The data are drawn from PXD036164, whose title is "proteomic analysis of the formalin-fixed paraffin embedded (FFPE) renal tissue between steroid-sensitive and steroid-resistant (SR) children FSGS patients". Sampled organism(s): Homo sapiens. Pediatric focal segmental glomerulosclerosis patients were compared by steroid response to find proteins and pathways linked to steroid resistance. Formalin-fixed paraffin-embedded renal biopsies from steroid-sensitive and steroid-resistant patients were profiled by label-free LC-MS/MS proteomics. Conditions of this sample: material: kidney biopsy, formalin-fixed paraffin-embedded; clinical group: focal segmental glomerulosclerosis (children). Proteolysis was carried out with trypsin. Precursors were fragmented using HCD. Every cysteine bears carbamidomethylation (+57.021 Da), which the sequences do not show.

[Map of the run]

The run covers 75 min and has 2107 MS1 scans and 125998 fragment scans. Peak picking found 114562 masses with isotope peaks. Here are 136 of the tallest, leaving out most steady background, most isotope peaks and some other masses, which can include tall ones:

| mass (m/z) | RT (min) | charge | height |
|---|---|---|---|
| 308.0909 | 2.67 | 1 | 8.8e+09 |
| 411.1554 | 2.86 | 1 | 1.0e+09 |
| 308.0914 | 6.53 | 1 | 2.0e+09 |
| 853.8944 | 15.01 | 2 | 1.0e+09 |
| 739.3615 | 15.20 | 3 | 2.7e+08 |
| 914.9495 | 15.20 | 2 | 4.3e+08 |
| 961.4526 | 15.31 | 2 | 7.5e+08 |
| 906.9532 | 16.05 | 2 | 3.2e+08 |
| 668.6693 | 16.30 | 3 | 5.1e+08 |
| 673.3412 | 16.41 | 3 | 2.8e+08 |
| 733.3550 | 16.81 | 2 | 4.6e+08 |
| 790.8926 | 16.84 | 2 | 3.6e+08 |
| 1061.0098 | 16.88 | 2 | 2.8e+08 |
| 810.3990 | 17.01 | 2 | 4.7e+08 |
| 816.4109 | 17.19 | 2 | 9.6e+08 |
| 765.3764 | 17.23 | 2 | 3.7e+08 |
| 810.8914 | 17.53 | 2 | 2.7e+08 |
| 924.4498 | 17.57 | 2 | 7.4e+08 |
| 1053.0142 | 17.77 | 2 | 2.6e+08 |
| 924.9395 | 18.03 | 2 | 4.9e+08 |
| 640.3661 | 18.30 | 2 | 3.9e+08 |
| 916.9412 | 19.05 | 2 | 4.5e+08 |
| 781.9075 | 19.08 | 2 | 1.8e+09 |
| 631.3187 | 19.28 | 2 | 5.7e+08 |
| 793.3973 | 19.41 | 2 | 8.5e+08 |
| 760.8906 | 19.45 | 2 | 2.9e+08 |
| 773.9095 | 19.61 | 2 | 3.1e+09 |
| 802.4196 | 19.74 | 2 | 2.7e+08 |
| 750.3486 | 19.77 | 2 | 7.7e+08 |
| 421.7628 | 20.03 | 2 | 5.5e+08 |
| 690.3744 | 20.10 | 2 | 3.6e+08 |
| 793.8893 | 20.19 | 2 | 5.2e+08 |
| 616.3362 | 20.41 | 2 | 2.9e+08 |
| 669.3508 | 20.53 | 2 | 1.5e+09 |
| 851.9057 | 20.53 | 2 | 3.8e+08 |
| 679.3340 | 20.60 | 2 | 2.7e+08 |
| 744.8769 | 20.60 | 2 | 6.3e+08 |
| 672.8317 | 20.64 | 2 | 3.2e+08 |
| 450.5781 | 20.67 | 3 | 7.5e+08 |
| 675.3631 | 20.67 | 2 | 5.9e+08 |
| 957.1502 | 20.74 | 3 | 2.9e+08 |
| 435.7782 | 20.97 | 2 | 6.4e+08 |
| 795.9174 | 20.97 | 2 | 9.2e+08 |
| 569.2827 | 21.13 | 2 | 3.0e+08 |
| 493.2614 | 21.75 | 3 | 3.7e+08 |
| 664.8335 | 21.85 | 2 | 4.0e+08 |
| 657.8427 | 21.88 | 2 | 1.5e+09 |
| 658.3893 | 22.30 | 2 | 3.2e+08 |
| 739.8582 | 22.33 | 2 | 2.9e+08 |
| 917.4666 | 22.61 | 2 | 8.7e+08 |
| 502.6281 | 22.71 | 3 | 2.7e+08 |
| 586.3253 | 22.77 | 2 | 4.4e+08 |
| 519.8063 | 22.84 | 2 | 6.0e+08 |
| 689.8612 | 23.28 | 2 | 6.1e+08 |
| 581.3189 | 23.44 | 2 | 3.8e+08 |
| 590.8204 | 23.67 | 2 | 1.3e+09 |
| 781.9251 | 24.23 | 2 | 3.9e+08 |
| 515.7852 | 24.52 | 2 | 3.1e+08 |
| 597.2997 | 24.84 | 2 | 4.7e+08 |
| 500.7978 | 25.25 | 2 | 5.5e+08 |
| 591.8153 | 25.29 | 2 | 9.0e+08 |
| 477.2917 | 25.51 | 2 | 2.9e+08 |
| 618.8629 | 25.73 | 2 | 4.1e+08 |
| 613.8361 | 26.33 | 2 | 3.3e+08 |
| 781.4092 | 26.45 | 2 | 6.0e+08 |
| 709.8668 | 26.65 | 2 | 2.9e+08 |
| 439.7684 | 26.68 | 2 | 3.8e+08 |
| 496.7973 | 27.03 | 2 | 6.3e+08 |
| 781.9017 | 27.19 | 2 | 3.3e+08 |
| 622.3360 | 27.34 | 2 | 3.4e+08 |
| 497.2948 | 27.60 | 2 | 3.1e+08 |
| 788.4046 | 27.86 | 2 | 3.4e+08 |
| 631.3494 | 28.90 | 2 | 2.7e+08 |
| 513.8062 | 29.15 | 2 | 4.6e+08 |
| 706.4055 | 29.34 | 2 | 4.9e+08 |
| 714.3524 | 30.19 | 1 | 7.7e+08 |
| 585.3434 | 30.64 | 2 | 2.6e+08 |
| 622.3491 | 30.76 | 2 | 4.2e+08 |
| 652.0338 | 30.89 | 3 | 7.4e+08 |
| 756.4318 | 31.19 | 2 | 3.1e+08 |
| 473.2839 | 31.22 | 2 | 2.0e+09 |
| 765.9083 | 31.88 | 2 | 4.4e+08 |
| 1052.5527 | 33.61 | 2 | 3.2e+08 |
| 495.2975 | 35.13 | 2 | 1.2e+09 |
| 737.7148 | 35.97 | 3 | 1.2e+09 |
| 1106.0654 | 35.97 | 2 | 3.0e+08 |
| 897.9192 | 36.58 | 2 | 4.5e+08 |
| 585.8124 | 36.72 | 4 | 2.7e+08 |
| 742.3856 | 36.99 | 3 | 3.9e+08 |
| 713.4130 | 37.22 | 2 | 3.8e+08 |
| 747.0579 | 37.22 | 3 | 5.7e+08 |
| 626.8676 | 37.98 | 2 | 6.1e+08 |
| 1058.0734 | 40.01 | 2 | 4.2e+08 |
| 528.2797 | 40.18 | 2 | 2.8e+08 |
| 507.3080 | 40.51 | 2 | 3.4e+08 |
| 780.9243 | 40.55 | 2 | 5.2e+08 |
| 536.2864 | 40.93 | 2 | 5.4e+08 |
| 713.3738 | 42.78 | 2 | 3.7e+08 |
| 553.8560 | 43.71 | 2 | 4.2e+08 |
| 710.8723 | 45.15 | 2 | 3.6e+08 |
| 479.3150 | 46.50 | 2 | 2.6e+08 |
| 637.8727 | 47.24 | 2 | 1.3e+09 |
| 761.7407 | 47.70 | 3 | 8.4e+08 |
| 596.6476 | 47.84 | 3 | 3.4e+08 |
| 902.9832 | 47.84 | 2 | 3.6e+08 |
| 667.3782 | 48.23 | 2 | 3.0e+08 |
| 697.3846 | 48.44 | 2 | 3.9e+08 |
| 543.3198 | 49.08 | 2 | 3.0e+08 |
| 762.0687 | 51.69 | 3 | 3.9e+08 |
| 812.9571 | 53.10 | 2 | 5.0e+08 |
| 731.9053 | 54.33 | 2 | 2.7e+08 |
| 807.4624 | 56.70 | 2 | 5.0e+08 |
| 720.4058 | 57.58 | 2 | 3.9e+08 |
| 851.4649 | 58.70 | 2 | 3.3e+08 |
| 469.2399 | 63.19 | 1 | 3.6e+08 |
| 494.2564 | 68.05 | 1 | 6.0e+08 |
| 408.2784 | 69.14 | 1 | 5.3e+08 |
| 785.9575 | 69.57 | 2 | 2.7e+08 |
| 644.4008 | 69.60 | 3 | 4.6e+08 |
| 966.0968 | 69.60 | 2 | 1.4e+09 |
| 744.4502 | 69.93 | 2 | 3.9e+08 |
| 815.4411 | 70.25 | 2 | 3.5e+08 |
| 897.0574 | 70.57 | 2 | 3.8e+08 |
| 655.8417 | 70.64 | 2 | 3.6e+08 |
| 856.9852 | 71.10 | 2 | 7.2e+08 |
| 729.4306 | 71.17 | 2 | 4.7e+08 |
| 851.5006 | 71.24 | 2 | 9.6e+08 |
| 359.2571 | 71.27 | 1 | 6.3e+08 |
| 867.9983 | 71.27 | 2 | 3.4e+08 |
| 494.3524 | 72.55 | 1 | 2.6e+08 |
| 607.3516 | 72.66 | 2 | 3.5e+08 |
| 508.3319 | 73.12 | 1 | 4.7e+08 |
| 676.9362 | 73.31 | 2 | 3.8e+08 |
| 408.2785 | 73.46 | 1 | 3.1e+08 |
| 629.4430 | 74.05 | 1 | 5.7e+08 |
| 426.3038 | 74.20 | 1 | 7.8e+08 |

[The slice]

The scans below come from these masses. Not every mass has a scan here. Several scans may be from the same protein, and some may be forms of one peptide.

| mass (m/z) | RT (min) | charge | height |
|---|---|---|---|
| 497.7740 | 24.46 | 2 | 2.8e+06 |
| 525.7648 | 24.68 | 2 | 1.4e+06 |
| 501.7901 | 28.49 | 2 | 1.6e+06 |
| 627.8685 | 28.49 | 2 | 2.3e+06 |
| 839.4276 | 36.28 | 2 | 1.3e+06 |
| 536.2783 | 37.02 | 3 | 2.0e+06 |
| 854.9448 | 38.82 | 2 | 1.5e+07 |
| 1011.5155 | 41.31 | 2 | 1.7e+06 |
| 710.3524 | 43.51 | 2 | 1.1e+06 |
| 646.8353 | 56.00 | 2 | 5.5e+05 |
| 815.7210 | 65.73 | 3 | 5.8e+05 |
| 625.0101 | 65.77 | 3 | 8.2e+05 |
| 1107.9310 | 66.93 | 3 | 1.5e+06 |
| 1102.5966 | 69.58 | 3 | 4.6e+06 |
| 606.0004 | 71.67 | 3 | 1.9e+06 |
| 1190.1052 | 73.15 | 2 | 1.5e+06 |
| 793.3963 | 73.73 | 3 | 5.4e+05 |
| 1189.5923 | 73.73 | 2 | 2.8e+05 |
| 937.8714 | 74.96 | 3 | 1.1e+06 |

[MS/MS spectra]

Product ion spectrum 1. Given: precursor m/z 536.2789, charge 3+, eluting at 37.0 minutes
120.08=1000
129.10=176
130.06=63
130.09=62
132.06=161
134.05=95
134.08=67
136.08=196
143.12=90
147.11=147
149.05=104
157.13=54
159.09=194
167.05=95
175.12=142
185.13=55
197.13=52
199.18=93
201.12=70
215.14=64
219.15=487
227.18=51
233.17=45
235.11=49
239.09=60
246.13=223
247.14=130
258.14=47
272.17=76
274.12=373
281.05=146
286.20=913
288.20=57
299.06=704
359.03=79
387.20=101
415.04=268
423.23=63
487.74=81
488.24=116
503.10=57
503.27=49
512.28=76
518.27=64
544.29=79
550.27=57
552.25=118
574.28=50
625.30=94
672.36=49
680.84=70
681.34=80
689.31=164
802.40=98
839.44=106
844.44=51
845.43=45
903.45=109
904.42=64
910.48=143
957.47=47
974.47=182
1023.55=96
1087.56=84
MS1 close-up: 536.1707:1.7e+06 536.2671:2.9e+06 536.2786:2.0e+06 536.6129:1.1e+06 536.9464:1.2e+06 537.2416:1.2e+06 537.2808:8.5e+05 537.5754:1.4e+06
Ion assignments:
m/z 147.11: y(1)+ +K
m/z 552.25: y(5)+
m/z 689.31: y(6)+ +H
m/z 802.40: y(7)+ +L
m/z 903.45: y(8)+ +T
m/z 974.47: y(9)+ +A
m/z 487.74: y(9)++
m/z 1087.56: y(10)+ +L
m/z 544.29: y(10)++
m/z 680.84: y(12)++ +SW
m/z 247.14: b(2)+ +VF
m/z 129.10: y(1)-H2O+
m/z 130.09: y(1)-NH3+
m/z 839.44: y(8)-CH4SO+
m/z 910.48: y(9)-CH4SO+
m/z 512.28: y(10)-CH4SO++
m/z 219.15: a(2)+
m/z 387.20: int. SWL
m/z 120.08: imm F
m/z 159.09: imm W
m/z 681.34: y(12)++ isotope
Proposed sequence: VFSWLATLHGSNM[Oxidation]K
Assignment confidence: secure, 99%
Source protein: Cytochrome c oxidase subunit 1 (MT-CO1, P00395)

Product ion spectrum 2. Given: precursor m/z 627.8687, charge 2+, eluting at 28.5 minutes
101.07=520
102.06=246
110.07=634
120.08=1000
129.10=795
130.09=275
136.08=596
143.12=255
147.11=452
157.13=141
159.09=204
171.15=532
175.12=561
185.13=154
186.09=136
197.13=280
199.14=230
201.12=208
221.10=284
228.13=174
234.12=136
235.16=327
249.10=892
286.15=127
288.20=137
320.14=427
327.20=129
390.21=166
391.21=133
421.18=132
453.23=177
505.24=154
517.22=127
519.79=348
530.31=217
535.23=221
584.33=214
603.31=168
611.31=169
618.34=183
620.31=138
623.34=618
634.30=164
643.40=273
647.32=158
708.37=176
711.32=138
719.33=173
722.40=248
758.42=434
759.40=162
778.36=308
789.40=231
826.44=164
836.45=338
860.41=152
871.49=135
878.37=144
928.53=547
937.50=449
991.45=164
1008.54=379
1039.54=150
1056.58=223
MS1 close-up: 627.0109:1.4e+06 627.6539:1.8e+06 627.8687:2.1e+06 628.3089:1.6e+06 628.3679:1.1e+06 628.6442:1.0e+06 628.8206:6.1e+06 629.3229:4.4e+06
Ion assignments:
m/z 175.12: y(1)+ +R
m/z 288.20: y(2)+ +I
m/z 530.31: y(4)+ +NQ
m/z 643.40: y(5)+ +L
m/z 758.42: y(6)+ +D
m/z 871.49: y(7)+ +I
m/z 928.53: y(8)+ +G
m/z 1056.58: y(9)+ +Q
m/z 199.14: b(2)+ +VV
m/z 327.20: b(3)+ +Q
m/z 519.79: y(9)-H2O++
m/z 171.15: a(2)+
m/z 101.07: imm Q
Proposed sequence: VVQGIDLNQIR
Assignment confidence: secure, 99%
Source protein: FGGY carbohydrate kinase domain-containing protein (FGGY, Q96C11)
Apparently also in the isolation window: ADRDQYELLCLDNTR (3+), giving y(3)+ 390.21, y(4)+ 505.24, y(6)+ 778.36, b(7)+ 878.37, b(8)+ 991.45

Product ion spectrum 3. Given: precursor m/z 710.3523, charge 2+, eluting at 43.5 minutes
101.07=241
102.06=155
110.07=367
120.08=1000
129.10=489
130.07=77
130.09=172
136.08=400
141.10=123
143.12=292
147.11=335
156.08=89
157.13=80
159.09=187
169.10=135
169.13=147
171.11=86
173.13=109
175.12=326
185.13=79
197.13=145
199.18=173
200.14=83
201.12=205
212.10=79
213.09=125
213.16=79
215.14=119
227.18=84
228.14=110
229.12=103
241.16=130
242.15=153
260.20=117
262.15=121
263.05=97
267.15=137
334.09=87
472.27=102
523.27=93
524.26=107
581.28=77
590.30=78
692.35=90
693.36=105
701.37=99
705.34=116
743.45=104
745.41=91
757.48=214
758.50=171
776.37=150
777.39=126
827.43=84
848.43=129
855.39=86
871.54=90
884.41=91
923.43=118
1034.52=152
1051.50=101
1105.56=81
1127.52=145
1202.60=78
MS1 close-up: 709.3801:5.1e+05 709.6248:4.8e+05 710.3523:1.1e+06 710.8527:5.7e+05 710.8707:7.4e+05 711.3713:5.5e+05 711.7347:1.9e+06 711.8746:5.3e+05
Ion assignments:
m/z 175.12: y(1)+ +R
m/z 262.15: y(2)+ +S
m/z 590.30: y(5)+ +NDV
m/z 776.37: y(7)+ +AD
m/z 923.43: y(8)+ +F
m/z 1051.50: y(9)+ +Q
m/z 241.16: b(2)+ +[Formyl]-VL
m/z 213.16: a(2)+
m/z 101.07: imm Q
m/z 120.08: imm F
Proposed sequence: [Formyl]-VLQQFADNDVSR
Assignment confidence: uncertain, 60%
Source protein: Peroxisomal multifunctional enzyme type 2 (HSD17B4, P51659), if the peptide is right

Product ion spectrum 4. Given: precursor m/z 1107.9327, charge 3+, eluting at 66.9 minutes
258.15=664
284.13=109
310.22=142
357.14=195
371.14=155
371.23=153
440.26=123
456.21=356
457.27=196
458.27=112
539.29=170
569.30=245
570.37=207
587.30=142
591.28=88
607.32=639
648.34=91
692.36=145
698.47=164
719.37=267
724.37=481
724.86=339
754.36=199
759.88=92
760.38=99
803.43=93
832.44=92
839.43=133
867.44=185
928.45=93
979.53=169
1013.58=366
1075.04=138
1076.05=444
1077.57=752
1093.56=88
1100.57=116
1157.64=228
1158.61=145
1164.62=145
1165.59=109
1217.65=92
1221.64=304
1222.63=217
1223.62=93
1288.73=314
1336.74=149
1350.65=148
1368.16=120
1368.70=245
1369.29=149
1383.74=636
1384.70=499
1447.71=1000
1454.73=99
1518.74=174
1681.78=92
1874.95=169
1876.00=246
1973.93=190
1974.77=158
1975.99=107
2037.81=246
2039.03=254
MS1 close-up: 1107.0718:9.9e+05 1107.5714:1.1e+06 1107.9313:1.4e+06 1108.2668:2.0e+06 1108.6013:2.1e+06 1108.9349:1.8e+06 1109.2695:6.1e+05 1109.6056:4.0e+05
Ion assignments:
m/z 607.32: y(5)+
m/z 754.36: y(6)+ +M[Oxidation]
m/z 867.44: y(7)+ +L
m/z 1077.57: y(9)+ +PI
m/z 539.29: y(9)++
m/z 1164.62: y(10)+ +S
m/z 1221.64: y(11)+ +G
m/z 1350.65: y(12)+ +E
m/z 1447.71: y(13)+ +P
m/z 724.37: y(13)++
m/z 1518.74: y(14)+ +A
m/z 759.88: y(14)++
m/z 258.15: b(3)+ +SAV
m/z 371.23: b(4)+ +L
m/z 458.27: b(5)+ +S
m/z 587.30: b(6)+ +E
m/z 1013.58: y(9)-CH4SO+
m/z 1157.64: y(11)-CH4SO+
m/z 1383.74: y(13)-CH4SO+
m/z 1075.04: y(20)-NH3++
m/z 440.26: b(5)-H2O+
m/z 569.30: b(6)-H2O+
m/z 284.13: int. PEG
m/z 310.22: int. PVL
m/z 570.37: int. PVLFL
m/z 591.28: int. PSTAYA
m/z 760.38: y(14)++ isotope
Proposed sequence: SAVLSEPVLFLKPSTAYAPEGSPILM[Oxidation]PAYTR
Assignment confidence: probable, 90%
Source protein: Oxaloacetate tautomerase FAHD1, mitochondrial (FAHD1, Q6P587)

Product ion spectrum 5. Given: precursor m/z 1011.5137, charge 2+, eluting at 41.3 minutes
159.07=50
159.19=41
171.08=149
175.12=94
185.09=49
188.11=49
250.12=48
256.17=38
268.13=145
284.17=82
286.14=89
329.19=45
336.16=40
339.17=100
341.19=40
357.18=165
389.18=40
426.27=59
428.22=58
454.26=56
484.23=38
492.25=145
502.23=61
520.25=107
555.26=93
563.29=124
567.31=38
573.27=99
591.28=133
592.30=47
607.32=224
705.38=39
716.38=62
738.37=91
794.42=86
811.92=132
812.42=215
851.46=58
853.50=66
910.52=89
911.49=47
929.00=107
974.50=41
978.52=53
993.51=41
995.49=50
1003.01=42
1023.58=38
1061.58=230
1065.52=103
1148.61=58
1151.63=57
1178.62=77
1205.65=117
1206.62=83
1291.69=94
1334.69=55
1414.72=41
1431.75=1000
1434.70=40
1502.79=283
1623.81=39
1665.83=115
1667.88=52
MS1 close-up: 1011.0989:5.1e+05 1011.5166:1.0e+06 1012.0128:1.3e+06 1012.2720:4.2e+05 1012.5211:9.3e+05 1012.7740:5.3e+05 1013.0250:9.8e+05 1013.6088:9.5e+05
Ion assignments:
m/z 175.12: y(1)+ +R
m/z 607.32: y(5)+
m/z 738.37: y(6)+ +M
m/z 851.46: y(7)+ +L
m/z 1061.58: y(9)+ +PI
m/z 1148.61: y(10)+ +S
m/z 1205.65: y(11)+ +G
m/z 1334.69: y(12)+ +E
m/z 1431.75: y(13)+ +P
m/z 716.38: y(13)++
m/z 1502.79: y(14)+ +A
m/z 1665.83: y(15)+ +Y
m/z 185.09: b(2)+ +PS
m/z 286.14: b(3)+ +T
m/z 357.18: b(4)+ +A
m/z 520.25: b(5)+ +Y
m/z 591.28: b(6)+ +A
m/z 492.25: y(4)-H2O+
m/z 1414.72: y(13)-NH3+
m/z 268.13: b(3)-H2O+
m/z 339.17: b(4)-H2O+
m/z 502.23: b(5)-H2O+
m/z 573.27: b(6)-H2O+
m/z 329.19: a(4)+
m/z 563.29: a(6)+
m/z 1003.01: p-NH3++
m/z 336.16: int. TAY
Proposed sequence: PSTAYAPEGSPILMPAYTR
Assignment confidence: secure, 99%
Source protein: Oxaloacetate tautomerase FAHD1, mitochondrial (FAHD1, Q6P587)

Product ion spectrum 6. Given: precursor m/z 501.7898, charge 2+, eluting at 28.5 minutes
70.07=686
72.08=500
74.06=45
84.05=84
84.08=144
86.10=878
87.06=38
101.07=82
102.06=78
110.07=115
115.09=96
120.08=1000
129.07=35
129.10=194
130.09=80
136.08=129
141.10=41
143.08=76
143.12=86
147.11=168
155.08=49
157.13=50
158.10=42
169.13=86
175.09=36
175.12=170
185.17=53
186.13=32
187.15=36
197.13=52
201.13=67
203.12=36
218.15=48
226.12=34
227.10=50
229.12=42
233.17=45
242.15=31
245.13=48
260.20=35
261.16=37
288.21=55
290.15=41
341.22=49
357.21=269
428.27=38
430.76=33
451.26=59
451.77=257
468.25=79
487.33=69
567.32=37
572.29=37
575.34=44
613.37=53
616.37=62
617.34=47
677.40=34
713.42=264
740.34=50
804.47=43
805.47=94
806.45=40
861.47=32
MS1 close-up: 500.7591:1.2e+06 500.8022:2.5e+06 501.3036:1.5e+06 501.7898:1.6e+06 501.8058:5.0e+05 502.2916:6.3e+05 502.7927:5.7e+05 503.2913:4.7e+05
Ion assignments:
m/z 147.11: y(1)+ +K
m/z 487.33: y(4)+ +LQV
m/z 616.37: y(5)+ +E
m/z 713.42: y(6)+ +P
m/z 357.21: y(6)++
m/z 430.76: y(7)++ +F
m/z 143.08: b(2)+ +AA
m/z 290.15: b(3)+ +F
m/z 129.10: y(1)-H2O+
m/z 130.09: y(1)-NH3+
m/z 115.09: a(2)+
m/z 227.10: int. PE
m/z 242.15: int. LQ
m/z 245.13: int. FP
m/z 468.25: int. PELQ
m/z 567.32: int. PELQV
m/z 70.07: imm P
m/z 72.08: imm V
m/z 84.05: imm E-H2O
m/z 84.08: imm K-NH3
m/z 86.10: imm L/I
m/z 101.07: imm Q
m/z 102.06: imm E
m/z 120.08: imm F
Proposed sequence: AAFPELQVK
Assignment confidence: probable, 95%
Source protein: FGGY carbohydrate kinase domain-containing protein (FGGY, Q96C11)

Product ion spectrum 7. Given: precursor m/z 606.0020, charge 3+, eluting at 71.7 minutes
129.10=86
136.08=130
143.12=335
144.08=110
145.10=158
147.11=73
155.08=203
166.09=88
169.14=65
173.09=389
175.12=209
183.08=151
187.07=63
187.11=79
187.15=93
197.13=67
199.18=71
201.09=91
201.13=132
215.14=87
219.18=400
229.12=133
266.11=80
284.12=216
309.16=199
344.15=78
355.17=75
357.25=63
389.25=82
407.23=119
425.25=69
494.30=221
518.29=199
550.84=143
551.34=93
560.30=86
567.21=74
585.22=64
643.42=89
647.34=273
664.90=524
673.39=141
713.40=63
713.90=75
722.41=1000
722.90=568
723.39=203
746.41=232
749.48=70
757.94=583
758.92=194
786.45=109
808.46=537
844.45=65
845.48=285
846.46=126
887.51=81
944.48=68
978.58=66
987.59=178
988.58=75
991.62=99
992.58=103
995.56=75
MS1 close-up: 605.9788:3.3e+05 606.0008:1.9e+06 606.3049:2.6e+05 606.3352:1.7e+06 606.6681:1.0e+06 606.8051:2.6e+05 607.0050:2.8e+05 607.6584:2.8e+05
Ion assignments:
m/z 175.12: y(1)+ +R
m/z 389.25: y(3)+ +LT
m/z 518.29: y(4)+ +E
m/z 647.34: y(5)+ +E
m/z 746.41: y(6)+ +V
m/z 845.48: y(7)+ +V
m/z 987.59: y(8)+ +K[Methyl]
m/z 494.30: y(8)++
m/z 550.84: y(9)++ +I
m/z 664.90: y(11)++ +DL
m/z 722.41: y(12)++ +D
m/z 757.94: y(13)++ +A
m/z 808.46: y(14)++ +T
m/z 201.09: b(2)+ +EA
m/z 713.40: y(12)-H2O++
m/z 713.90: y(12)-NH3++
m/z 183.08: b(2)-H2O+
m/z 284.12: b(3)-H2O+
m/z 585.22: b(6)-H2O+
m/z 173.09: a(2)+
m/z 187.07: int. AD
m/z 187.15: int. LT-CO
m/z 197.13: int. LT-H2O
m/z 201.13: int. DL-CO
m/z 215.14: int. LT
m/z 229.12: int. DL
m/z 344.15: int. DDL
Proposed sequence: EATADDLIK[Methyl]VVEELTR
Assignment confidence: probable, 90%
Source protein: DNA damage-binding protein 1 (DDB1, Q16531)

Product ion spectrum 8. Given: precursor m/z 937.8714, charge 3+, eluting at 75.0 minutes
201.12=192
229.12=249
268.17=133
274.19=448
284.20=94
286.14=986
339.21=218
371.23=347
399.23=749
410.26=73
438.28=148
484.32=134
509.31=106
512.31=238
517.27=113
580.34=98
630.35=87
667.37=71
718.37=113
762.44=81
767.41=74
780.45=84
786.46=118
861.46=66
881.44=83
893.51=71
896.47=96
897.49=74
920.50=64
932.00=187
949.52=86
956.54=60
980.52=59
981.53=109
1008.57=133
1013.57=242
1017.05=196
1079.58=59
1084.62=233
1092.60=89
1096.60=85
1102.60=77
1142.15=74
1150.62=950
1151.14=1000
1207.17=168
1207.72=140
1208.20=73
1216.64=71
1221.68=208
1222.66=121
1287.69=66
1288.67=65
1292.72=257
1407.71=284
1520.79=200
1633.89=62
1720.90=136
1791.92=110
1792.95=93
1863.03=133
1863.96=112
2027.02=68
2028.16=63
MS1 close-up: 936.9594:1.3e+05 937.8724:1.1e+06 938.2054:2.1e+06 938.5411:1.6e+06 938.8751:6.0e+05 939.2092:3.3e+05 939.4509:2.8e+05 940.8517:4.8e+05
Ion assignments:
m/z 274.19: y(2)+ +VR
m/z 517.27: y(5)+ +GAD
m/z 630.35: y(6)+ +I
m/z 956.54: y(10)+
m/z 1013.57: y(11)+ +G
m/z 1084.62: y(12)+ +A
m/z 1221.68: y(13)+ +H
m/z 1292.72: y(14)+ +A
m/z 1407.71: y(15)+ +D
m/z 1520.79: y(16)+ +I
m/z 1633.89: y(17)+ +L
m/z 896.47: y(19)++ +AS
m/z 1863.03: y(20)+ +A
m/z 932.00: y(20)++
m/z 981.53: y(21)++ +V
m/z 1017.05: y(22)++ +A
m/z 1150.62: y(25)++ +PGI
m/z 1207.17: y(26)++ +L
m/z 229.12: b(2)+ +DL
m/z 286.14: b(3)+ +G
m/z 399.23: b(4)+ +L
m/z 512.31: b(5)+ +L
m/z 1142.15: y(25)-NH3++
m/z 201.12: a(2)+
m/z 284.20: int. LGL
m/z 509.31: int. PGIAVA
Proposed sequence: DLGLLPGIAVAASLIDAHAGGLGVIGADVR
Assignment confidence: secure, 99%
Source protein: FGGY carbohydrate kinase domain-containing protein (FGGY, Q96C11)

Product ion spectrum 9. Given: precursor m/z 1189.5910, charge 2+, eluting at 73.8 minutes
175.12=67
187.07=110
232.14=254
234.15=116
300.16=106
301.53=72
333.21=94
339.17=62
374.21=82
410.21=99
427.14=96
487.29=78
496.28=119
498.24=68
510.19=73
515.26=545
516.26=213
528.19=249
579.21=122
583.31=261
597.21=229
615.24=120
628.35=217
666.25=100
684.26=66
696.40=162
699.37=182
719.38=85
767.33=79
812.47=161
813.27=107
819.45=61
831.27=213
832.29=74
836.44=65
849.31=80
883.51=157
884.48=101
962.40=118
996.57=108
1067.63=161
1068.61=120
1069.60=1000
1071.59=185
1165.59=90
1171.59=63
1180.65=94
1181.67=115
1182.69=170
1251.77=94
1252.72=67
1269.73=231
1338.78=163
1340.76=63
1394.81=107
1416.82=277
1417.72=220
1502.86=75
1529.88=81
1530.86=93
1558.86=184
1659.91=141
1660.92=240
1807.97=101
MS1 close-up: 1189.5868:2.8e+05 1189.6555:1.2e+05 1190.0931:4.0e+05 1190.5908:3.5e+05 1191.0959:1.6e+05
Ion assignments:
m/z 234.15: y(2)+ +SK
m/z 333.21: y(3)+ +V
m/z 496.28: y(4)+ +Y
m/z 583.31: y(5)+ +S
m/z 696.40: y(6)+ +I
m/z 1069.60: y(9)+ +PYI
m/z 1182.69: y(10)+ +I
m/z 1269.73: y(11)+ +S
m/z 1529.88: y(13)+ +IF
m/z 427.14: b(4)+
m/z 528.19: b(5)+ +T
m/z 615.24: b(6)+ +S
m/z 849.31: b(8)+ +SM[Oxidation]
m/z 962.40: b(9)+ +I
m/z 1659.91: y(14)-NH3+
m/z 510.19: b(5)-H2O+
m/z 597.21: b(6)-H2O+
m/z 684.26: b(7)-H2O+
m/z 831.27: b(8)-H2O+
m/z 832.29: b(8)-NH3+
m/z 374.21: int. IPY
m/z 487.29: int. IPYI
m/z 1660.92: y(14)-NH3+ isotope
Proposed sequence: [Gln->pyro-Glu]-QEGETSSM[Oxidation]IFSIPYIISYVSK
Assignment confidence: secure, 99%
Source protein: Oxaloacetate tautomerase FAHD1, mitochondrial (FAHD1, Q6P587)

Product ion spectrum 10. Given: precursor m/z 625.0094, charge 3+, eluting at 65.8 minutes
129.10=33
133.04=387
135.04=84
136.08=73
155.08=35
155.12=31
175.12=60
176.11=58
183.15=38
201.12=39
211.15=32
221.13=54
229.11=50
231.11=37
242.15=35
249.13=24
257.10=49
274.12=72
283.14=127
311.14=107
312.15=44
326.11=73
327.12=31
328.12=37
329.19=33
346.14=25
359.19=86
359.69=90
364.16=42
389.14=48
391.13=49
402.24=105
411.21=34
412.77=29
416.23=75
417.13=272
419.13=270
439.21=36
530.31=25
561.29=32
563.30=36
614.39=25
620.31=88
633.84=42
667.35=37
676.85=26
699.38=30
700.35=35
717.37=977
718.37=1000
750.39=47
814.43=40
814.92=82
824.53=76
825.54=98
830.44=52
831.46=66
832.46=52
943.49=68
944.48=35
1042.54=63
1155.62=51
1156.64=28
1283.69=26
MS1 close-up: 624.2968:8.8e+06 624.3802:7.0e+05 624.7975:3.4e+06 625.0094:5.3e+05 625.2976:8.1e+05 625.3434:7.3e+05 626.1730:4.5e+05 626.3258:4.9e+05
Ion assignments:
m/z 175.12: y(1)+ +R
m/z 402.24: y(3)+ +LN
m/z 530.31: y(4)+ +Q
m/z 667.35: y(5)+ +H
m/z 814.43: y(6)+ +F
m/z 943.49: y(7)+ +E
m/z 1042.54: y(8)+ +V
m/z 1155.62: y(9)+ +L
m/z 1283.69: y(10)+ +Q
m/z 249.13: b(2)+ +FT
m/z 364.16: b(3)+ +D
m/z 718.37: b(6)+ +LLQ
m/z 831.46: b(7)+ +L
m/z 633.84: y(10)-NH3++
m/z 231.11: b(2)-H2O+
m/z 346.14: b(3)-H2O+
m/z 700.35: b(6)-H2O+
m/z 221.13: a(2)+
Proposed sequence: FTDLLQLVEFHQLNR
Assignment confidence: secure, 99%
Source protein: Growth factor receptor-bound protein 7 (GRB7, Q14451)

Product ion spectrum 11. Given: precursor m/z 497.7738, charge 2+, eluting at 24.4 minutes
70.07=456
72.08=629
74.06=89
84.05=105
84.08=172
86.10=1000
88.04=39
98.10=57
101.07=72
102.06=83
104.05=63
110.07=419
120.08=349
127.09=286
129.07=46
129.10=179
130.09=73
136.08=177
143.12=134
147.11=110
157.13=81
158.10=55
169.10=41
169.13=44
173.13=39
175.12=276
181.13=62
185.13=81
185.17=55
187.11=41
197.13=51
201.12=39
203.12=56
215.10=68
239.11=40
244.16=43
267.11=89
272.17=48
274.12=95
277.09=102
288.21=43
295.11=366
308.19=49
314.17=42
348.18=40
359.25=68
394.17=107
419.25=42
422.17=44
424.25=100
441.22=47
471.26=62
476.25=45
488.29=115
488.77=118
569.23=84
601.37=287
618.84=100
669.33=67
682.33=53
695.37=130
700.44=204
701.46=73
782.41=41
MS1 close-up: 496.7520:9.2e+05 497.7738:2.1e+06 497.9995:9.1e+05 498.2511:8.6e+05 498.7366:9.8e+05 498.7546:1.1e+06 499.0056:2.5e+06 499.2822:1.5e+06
Ion assignments:
m/z 175.12: y(1)+ +R
m/z 288.21: y(2)+ +L
m/z 488.29: y(4)+ +EA
m/z 601.37: y(5)+ +I
m/z 700.44: y(6)+ +V
m/z 419.25: y(7)++ +H
m/z 295.11: b(2)+ +[Formyl]-EH
m/z 394.17: b(3)+ +V
m/z 158.10: y(1)-NH3+
m/z 471.26: y(4)-NH3+
m/z 277.09: b(2)-H2O+
m/z 267.11: a(2)+
m/z 488.77: p-H2O++
m/z 157.13: int. AL-CO
m/z 185.13: int. AL
m/z 314.17: int. IEA
m/z 72.08: imm V
m/z 84.05: imm E-H2O
m/z 86.10: imm L/I
m/z 102.06: imm E
m/z 110.07: imm H
Proposed sequence: [Formyl]-EHVIEALR
Assignment confidence: probable, 85%
Source protein: Large ribosomal subunit protein uL16 (RPL10, P27635) (or a close relative)

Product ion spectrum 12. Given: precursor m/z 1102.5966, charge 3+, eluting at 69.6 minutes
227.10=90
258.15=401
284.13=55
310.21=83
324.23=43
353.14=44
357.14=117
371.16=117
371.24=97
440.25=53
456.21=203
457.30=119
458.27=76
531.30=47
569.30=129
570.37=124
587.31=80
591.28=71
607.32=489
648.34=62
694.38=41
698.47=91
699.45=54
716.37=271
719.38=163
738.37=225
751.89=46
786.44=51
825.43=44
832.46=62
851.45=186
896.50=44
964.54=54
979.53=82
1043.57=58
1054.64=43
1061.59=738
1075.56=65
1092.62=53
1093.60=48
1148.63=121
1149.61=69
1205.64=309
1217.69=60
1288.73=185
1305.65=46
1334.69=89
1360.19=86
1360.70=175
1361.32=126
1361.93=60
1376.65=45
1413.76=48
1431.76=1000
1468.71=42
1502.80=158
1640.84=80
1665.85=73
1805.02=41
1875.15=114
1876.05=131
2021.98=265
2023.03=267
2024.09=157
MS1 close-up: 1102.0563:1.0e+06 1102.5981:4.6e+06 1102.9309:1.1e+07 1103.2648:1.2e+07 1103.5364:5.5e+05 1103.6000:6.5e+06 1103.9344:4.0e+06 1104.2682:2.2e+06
Against scan 4, this peptide measures about 16.01 Da lighter. The peaks in common include scan 4's b(3)+, b(4)+, b(5)+, b(6)+ and y(5)+. Moved by the same mass, divided by the ion's charge: that scan's y(6)+ to 738.37, y(7)+ to 851.45, y(9)+ to 1061.59, y(9)++ to 531.30, y(10)+ to 1148.63.
Ion assignments:
m/z 607.32: y(5)+
m/z 738.37: y(6)+ +M
m/z 851.45: y(7)+ +L
m/z 964.54: y(8)+ +I
m/z 1061.59: y(9)+ +P
m/z 531.30: y(9)++
m/z 1148.63: y(10)+ +S
m/z 1205.64: y(11)+ +G
m/z 1334.69: y(12)+ +E
m/z 1431.76: y(13)+ +P
m/z 716.37: y(13)++
m/z 1502.80: y(14)+ +A
m/z 751.89: y(14)++
m/z 1665.85: y(15)+ +Y
m/z 2021.98: y(19)+
m/z 1075.56: y(20)++ +K
m/z 258.15: b(3)+ +SAV
m/z 371.24: b(4)+ +L
m/z 458.27: b(5)+ +S
m/z 587.31: b(6)+ +E
m/z 440.25: b(5)-H2O+
m/z 569.30: b(6)-H2O+
m/z 227.10: int. EP
m/z 310.21: int. PVL
m/z 324.23: int. PIL
m/z 371.16: int. PEGS
m/z 570.37: int. PVLFL
m/z 591.28: int. PSTAYA
m/z 698.47: int. PVLFLK
Proposed sequence: SAVLSEPVLFLKPSTAYAPEGSPILMPAYTR
Assignment confidence: secure, 99%
Source protein: Oxaloacetate tautomerase FAHD1, mitochondrial (FAHD1, Q6P587)

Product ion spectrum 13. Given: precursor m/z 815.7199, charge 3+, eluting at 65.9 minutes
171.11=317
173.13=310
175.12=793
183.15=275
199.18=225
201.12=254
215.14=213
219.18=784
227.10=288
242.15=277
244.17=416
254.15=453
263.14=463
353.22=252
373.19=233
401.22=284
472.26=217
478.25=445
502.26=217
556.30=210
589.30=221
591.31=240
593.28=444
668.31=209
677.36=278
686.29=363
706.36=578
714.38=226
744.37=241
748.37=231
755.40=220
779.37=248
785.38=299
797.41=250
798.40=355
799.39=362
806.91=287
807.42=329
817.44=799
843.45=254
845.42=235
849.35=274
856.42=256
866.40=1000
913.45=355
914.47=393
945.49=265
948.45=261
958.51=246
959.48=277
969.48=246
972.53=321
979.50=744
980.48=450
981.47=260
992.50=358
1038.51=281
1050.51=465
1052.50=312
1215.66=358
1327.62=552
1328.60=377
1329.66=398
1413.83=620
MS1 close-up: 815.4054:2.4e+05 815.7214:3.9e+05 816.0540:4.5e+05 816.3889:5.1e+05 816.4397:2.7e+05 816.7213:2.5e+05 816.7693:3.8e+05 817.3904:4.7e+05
Ion assignments:
m/z 175.12: y(1)+ +R
m/z 478.25: y(4)+ +MTA
m/z 593.28: y(5)+ +D
m/z 706.36: y(6)+ +L
m/z 866.40: y(7)+ +C
m/z 1050.51: y(9)+ +AL
m/z 1327.62: y(12)+ +GGY
m/z 171.11: b(2)+ +AV
m/z 849.35: y(7)-NH3+
Proposed sequence: AVPEAAAMDYVGGYALCLDMTAR
Assignment confidence: probable, 90%
Source protein: Oxaloacetate tautomerase FAHD1, mitochondrial (FAHD1, Q6P587)

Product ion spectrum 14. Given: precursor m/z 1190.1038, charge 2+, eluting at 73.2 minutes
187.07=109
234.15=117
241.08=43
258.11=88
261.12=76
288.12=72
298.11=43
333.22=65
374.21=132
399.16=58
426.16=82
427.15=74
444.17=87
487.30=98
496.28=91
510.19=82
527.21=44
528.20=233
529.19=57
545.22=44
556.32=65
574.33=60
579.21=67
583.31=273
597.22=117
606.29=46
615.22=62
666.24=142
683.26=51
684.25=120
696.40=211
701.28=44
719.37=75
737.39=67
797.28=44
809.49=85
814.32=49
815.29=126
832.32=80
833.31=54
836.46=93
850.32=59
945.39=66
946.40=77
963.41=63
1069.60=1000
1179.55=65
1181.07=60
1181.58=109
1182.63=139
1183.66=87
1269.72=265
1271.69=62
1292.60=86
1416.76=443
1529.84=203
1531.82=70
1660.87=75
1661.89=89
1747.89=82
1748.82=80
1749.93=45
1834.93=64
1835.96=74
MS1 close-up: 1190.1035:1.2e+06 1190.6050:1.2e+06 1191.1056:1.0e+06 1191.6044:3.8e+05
Relative to scan 9, the neutral mass is about 1.03 Da heavier. Shared peaks include scan 9's y(2)+, y(3)+, y(4)+, y(5)+, y(6)+, y(9)+ and y(11)+. Moved by the same mass: that scan's b(8)+ to 850.32, b(9)+ to 963.41.
Ion assignments:
m/z 234.15: y(2)+ +SK
m/z 333.22: y(3)+ +V
m/z 496.28: y(4)+ +Y
m/z 583.31: y(5)+ +S
m/z 696.40: y(6)+ +I
m/z 809.49: y(7)+ +I
m/z 1069.60: y(9)+ +PY
m/z 1269.72: y(11)+ +SI
m/z 1416.76: y(12)+ +F
m/z 1529.84: y(13)+ +I
m/z 1660.87: y(14)+ +M
m/z 1834.93: y(16)+ +SS
m/z 258.11: b(2)+ +QE
m/z 444.17: b(4)+ +GE
m/z 545.22: b(5)+ +T
m/z 850.32: b(8)+ +SSM
m/z 963.41: b(9)+ +I
m/z 241.08: b(2)-NH3+
m/z 298.11: b(3)-NH3+
m/z 426.16: b(4)-H2O+
m/z 427.15: b(4)-NH3+
m/z 527.21: b(5)-H2O+
m/z 528.20: b(5)-NH3+
m/z 615.22: b(6)-NH3+
m/z 701.28: b(7)-H2O+
m/z 832.32: b(8)-H2O+
m/z 833.31: b(8)-NH3+
m/z 945.39: b(9)-H2O+
m/z 946.40: b(9)-NH3+
m/z 1292.60: b(12)-H2O+
m/z 1181.07: p-H2O++
m/z 1181.58: p-NH3++
m/z 187.07: int. EG
m/z 261.12: int. PY
m/z 288.12: int. GET
m/z 374.21: int. IPY
m/z 487.30: int. IPYI
m/z 574.33: int. PYIIS
m/z 737.39: int. PYIISY
m/z 1661.89: y(14)+ isotope
Proposed sequence: QEGETSSMIFSIPYIISYVSK
Assignment confidence: secure, 99%
Source protein: Oxaloacetate tautomerase FAHD1, mitochondrial (FAHD1, Q6P587)

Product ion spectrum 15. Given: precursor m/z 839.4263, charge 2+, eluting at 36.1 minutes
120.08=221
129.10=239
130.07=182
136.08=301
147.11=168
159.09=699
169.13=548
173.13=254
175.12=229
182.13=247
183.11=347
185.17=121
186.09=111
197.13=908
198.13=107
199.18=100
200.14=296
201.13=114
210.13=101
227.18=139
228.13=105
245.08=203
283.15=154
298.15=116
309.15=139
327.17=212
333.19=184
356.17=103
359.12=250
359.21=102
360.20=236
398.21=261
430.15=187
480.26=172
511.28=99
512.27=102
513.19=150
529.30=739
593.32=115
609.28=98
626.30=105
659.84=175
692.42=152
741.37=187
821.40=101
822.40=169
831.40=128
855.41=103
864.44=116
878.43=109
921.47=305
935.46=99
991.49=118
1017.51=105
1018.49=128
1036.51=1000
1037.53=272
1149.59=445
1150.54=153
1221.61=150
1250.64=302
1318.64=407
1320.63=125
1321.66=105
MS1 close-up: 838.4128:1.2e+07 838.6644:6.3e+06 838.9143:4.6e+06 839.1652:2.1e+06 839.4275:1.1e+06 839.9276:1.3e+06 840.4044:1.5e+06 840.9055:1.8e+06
Ion assignments:
m/z 147.11: y(1)+ +K
m/z 333.19: y(2)+ +W
m/z 822.40: y(6)+
m/z 935.46: y(7)+ +L
m/z 1036.51: y(8)+ +T
m/z 1221.61: y(10)+ +GQ
m/z 1318.64: y(11)+ +P
m/z 659.84: y(11)++
m/z 741.37: y(12)++ +Y
m/z 197.13: b(2)+ +PV
m/z 360.20: b(3)+ +Y
m/z 129.10: y(1)-H2O+
m/z 1018.49: y(8)-H2O+
m/z 169.13: a(2)+
m/z 136.08: imm Y
m/z 159.09: imm W
Proposed sequence: PVYPGQTLQTEMWK
Assignment confidence: secure, 99%
Source protein: Peroxisomal multifunctional enzyme type 2 (HSD17B4, P51659)

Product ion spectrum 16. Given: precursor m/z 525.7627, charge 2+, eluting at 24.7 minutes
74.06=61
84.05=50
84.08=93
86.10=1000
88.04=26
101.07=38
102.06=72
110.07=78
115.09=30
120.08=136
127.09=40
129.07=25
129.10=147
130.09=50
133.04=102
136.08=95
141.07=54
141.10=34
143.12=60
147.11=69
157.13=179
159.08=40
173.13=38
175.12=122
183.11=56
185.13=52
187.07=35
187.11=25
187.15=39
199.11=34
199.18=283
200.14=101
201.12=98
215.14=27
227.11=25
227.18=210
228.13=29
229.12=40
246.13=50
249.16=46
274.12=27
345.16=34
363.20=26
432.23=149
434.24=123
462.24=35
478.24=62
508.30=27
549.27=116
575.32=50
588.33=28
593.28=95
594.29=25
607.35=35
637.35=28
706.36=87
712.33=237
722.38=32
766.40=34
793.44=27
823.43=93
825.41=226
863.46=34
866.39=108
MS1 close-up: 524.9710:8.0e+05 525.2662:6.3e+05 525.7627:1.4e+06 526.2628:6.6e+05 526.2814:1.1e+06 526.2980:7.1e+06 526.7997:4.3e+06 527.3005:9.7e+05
Relative to scan 13, this peptide measures about 1394.63 Da lighter. The peaks in common include that scan's y(1)+, y(4)+, y(5)+, y(6)+ and y(7)+.
Ion assignments:
m/z 175.12: y(1)+ +R
m/z 478.24: y(4)+ +MTA
m/z 593.28: y(5)+ +D
m/z 706.36: y(6)+ +L
m/z 866.39: y(7)+ +C
m/z 185.13: b(2)+ +AL
m/z 345.16: b(3)+ +C
m/z 157.13: a(2)+
m/z 74.06: imm T
m/z 86.10: imm L/I
m/z 88.04: imm D
m/z 133.04: imm C(cam)
Proposed sequence: ALCLDMTAR
Assignment confidence: favoured, 75%
Source protein: Oxaloacetate tautomerase FAHD1, mitochondrial (FAHD1, Q6P587), if the peptide is right

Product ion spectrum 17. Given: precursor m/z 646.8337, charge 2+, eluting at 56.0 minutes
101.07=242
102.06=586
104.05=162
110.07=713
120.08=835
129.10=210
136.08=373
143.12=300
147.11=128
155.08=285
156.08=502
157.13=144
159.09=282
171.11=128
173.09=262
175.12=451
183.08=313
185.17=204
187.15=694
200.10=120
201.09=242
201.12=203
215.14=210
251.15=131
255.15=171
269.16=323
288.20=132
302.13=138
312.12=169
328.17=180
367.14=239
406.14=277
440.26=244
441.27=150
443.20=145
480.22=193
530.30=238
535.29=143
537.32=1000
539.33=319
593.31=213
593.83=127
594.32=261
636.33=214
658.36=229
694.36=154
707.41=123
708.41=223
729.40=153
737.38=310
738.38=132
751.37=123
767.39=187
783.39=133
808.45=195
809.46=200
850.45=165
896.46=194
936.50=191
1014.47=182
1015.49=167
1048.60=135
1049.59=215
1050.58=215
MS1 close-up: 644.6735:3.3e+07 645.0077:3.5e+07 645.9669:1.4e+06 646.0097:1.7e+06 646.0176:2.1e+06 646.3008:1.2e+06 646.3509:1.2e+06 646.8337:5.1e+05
Ion assignments:
m/z 175.12: y(1)+ +R
m/z 535.29: y(5)+
m/z 636.33: y(6)+ +T
m/z 737.38: y(7)+ +T
m/z 850.45: y(8)+ +L
m/z 328.17: b(2)+ +[Formyl]-LW
m/z 443.20: b(3)+ +D
m/z 159.09: imm W
Proposed sequence: [Formyl]-LWDLTTGTTTR
Assignment confidence: uncertain, 40%
Source protein: Small ribosomal subunit protein RACK1 (RACK1, P63244), if the peptide is right

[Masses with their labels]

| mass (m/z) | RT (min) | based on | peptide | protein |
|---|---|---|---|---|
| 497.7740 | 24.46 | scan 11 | [Formyl]-EHVIEALR | RPL10 (or a close relative) |
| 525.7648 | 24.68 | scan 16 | ALCLDMTAR (uncertain) | FAHD1, if the peptide is right |
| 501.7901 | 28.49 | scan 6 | AAFPELQVK | FGGY |
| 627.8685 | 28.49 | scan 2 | VVQGIDLNQIR | FGGY |
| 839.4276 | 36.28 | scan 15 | PVYPGQTLQTEMWK | HSD17B4 |
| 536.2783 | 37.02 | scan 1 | VFSWLATLHGSNM[Oxidation]K | MT-CO1 |
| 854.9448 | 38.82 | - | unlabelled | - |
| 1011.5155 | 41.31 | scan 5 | PSTAYAPEGSPILMPAYTR | FAHD1 |
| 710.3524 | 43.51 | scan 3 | [Formyl]-VLQQFADNDVSR (uncertain) | HSD17B4, if the peptide is right |
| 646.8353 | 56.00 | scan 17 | [Formyl]-LWDLTTGTTTR (only a guess) | RACK1, if the peptide is right |
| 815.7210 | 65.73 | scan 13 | AVPEAAAMDYVGGYALCLDMTAR | FAHD1 |
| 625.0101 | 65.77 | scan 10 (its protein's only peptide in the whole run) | FTDLLQLVEFHQLNR | GRB7 (rests on one peptide) |
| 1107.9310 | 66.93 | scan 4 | SAVLSEPVLFLKPSTAYAPEGSPILM[Oxidation]PAYTR | FAHD1 |
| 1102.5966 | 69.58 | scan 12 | SAVLSEPVLFLKPSTAYAPEGSPILMPAYTR | FAHD1 |
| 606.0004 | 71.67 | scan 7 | EATADDLIK[Methyl]VVEELTR | DDB1 |
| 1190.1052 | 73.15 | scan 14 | QEGETSSMIFSIPYIISYVSK | FAHD1 |
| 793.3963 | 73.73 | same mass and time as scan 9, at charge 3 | [Gln->pyro-Glu]-QEGETSSM[Oxidation]IFSIPYIISYVSK | FAHD1 |
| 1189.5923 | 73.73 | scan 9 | [Gln->pyro-Glu]-QEGETSSM[Oxidation]IFSIPYIISYVSK | FAHD1 |
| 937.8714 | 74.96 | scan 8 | DLGLLPGIAVAASLIDAHAGGLGVIGADVR | FGGY |

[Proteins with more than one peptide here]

- Scans 2, 6 and 8: 3 peptides of FGGY carbohydrate kinase domain-containing protein (FGGY, Q96C11). These scans cover residues 69-79, 245-274 and 346-354 of its 551 residues.
- Scans 4, 5, 9, 12, 13 and 14: 4 peptides of Oxaloacetate tautomerase FAHD1, mitochondrial (FAHD1, Q6P587). These scans cover residues 33-63, 81-103 and 155-175 of its 221 residues. Scan 16 may belong here too.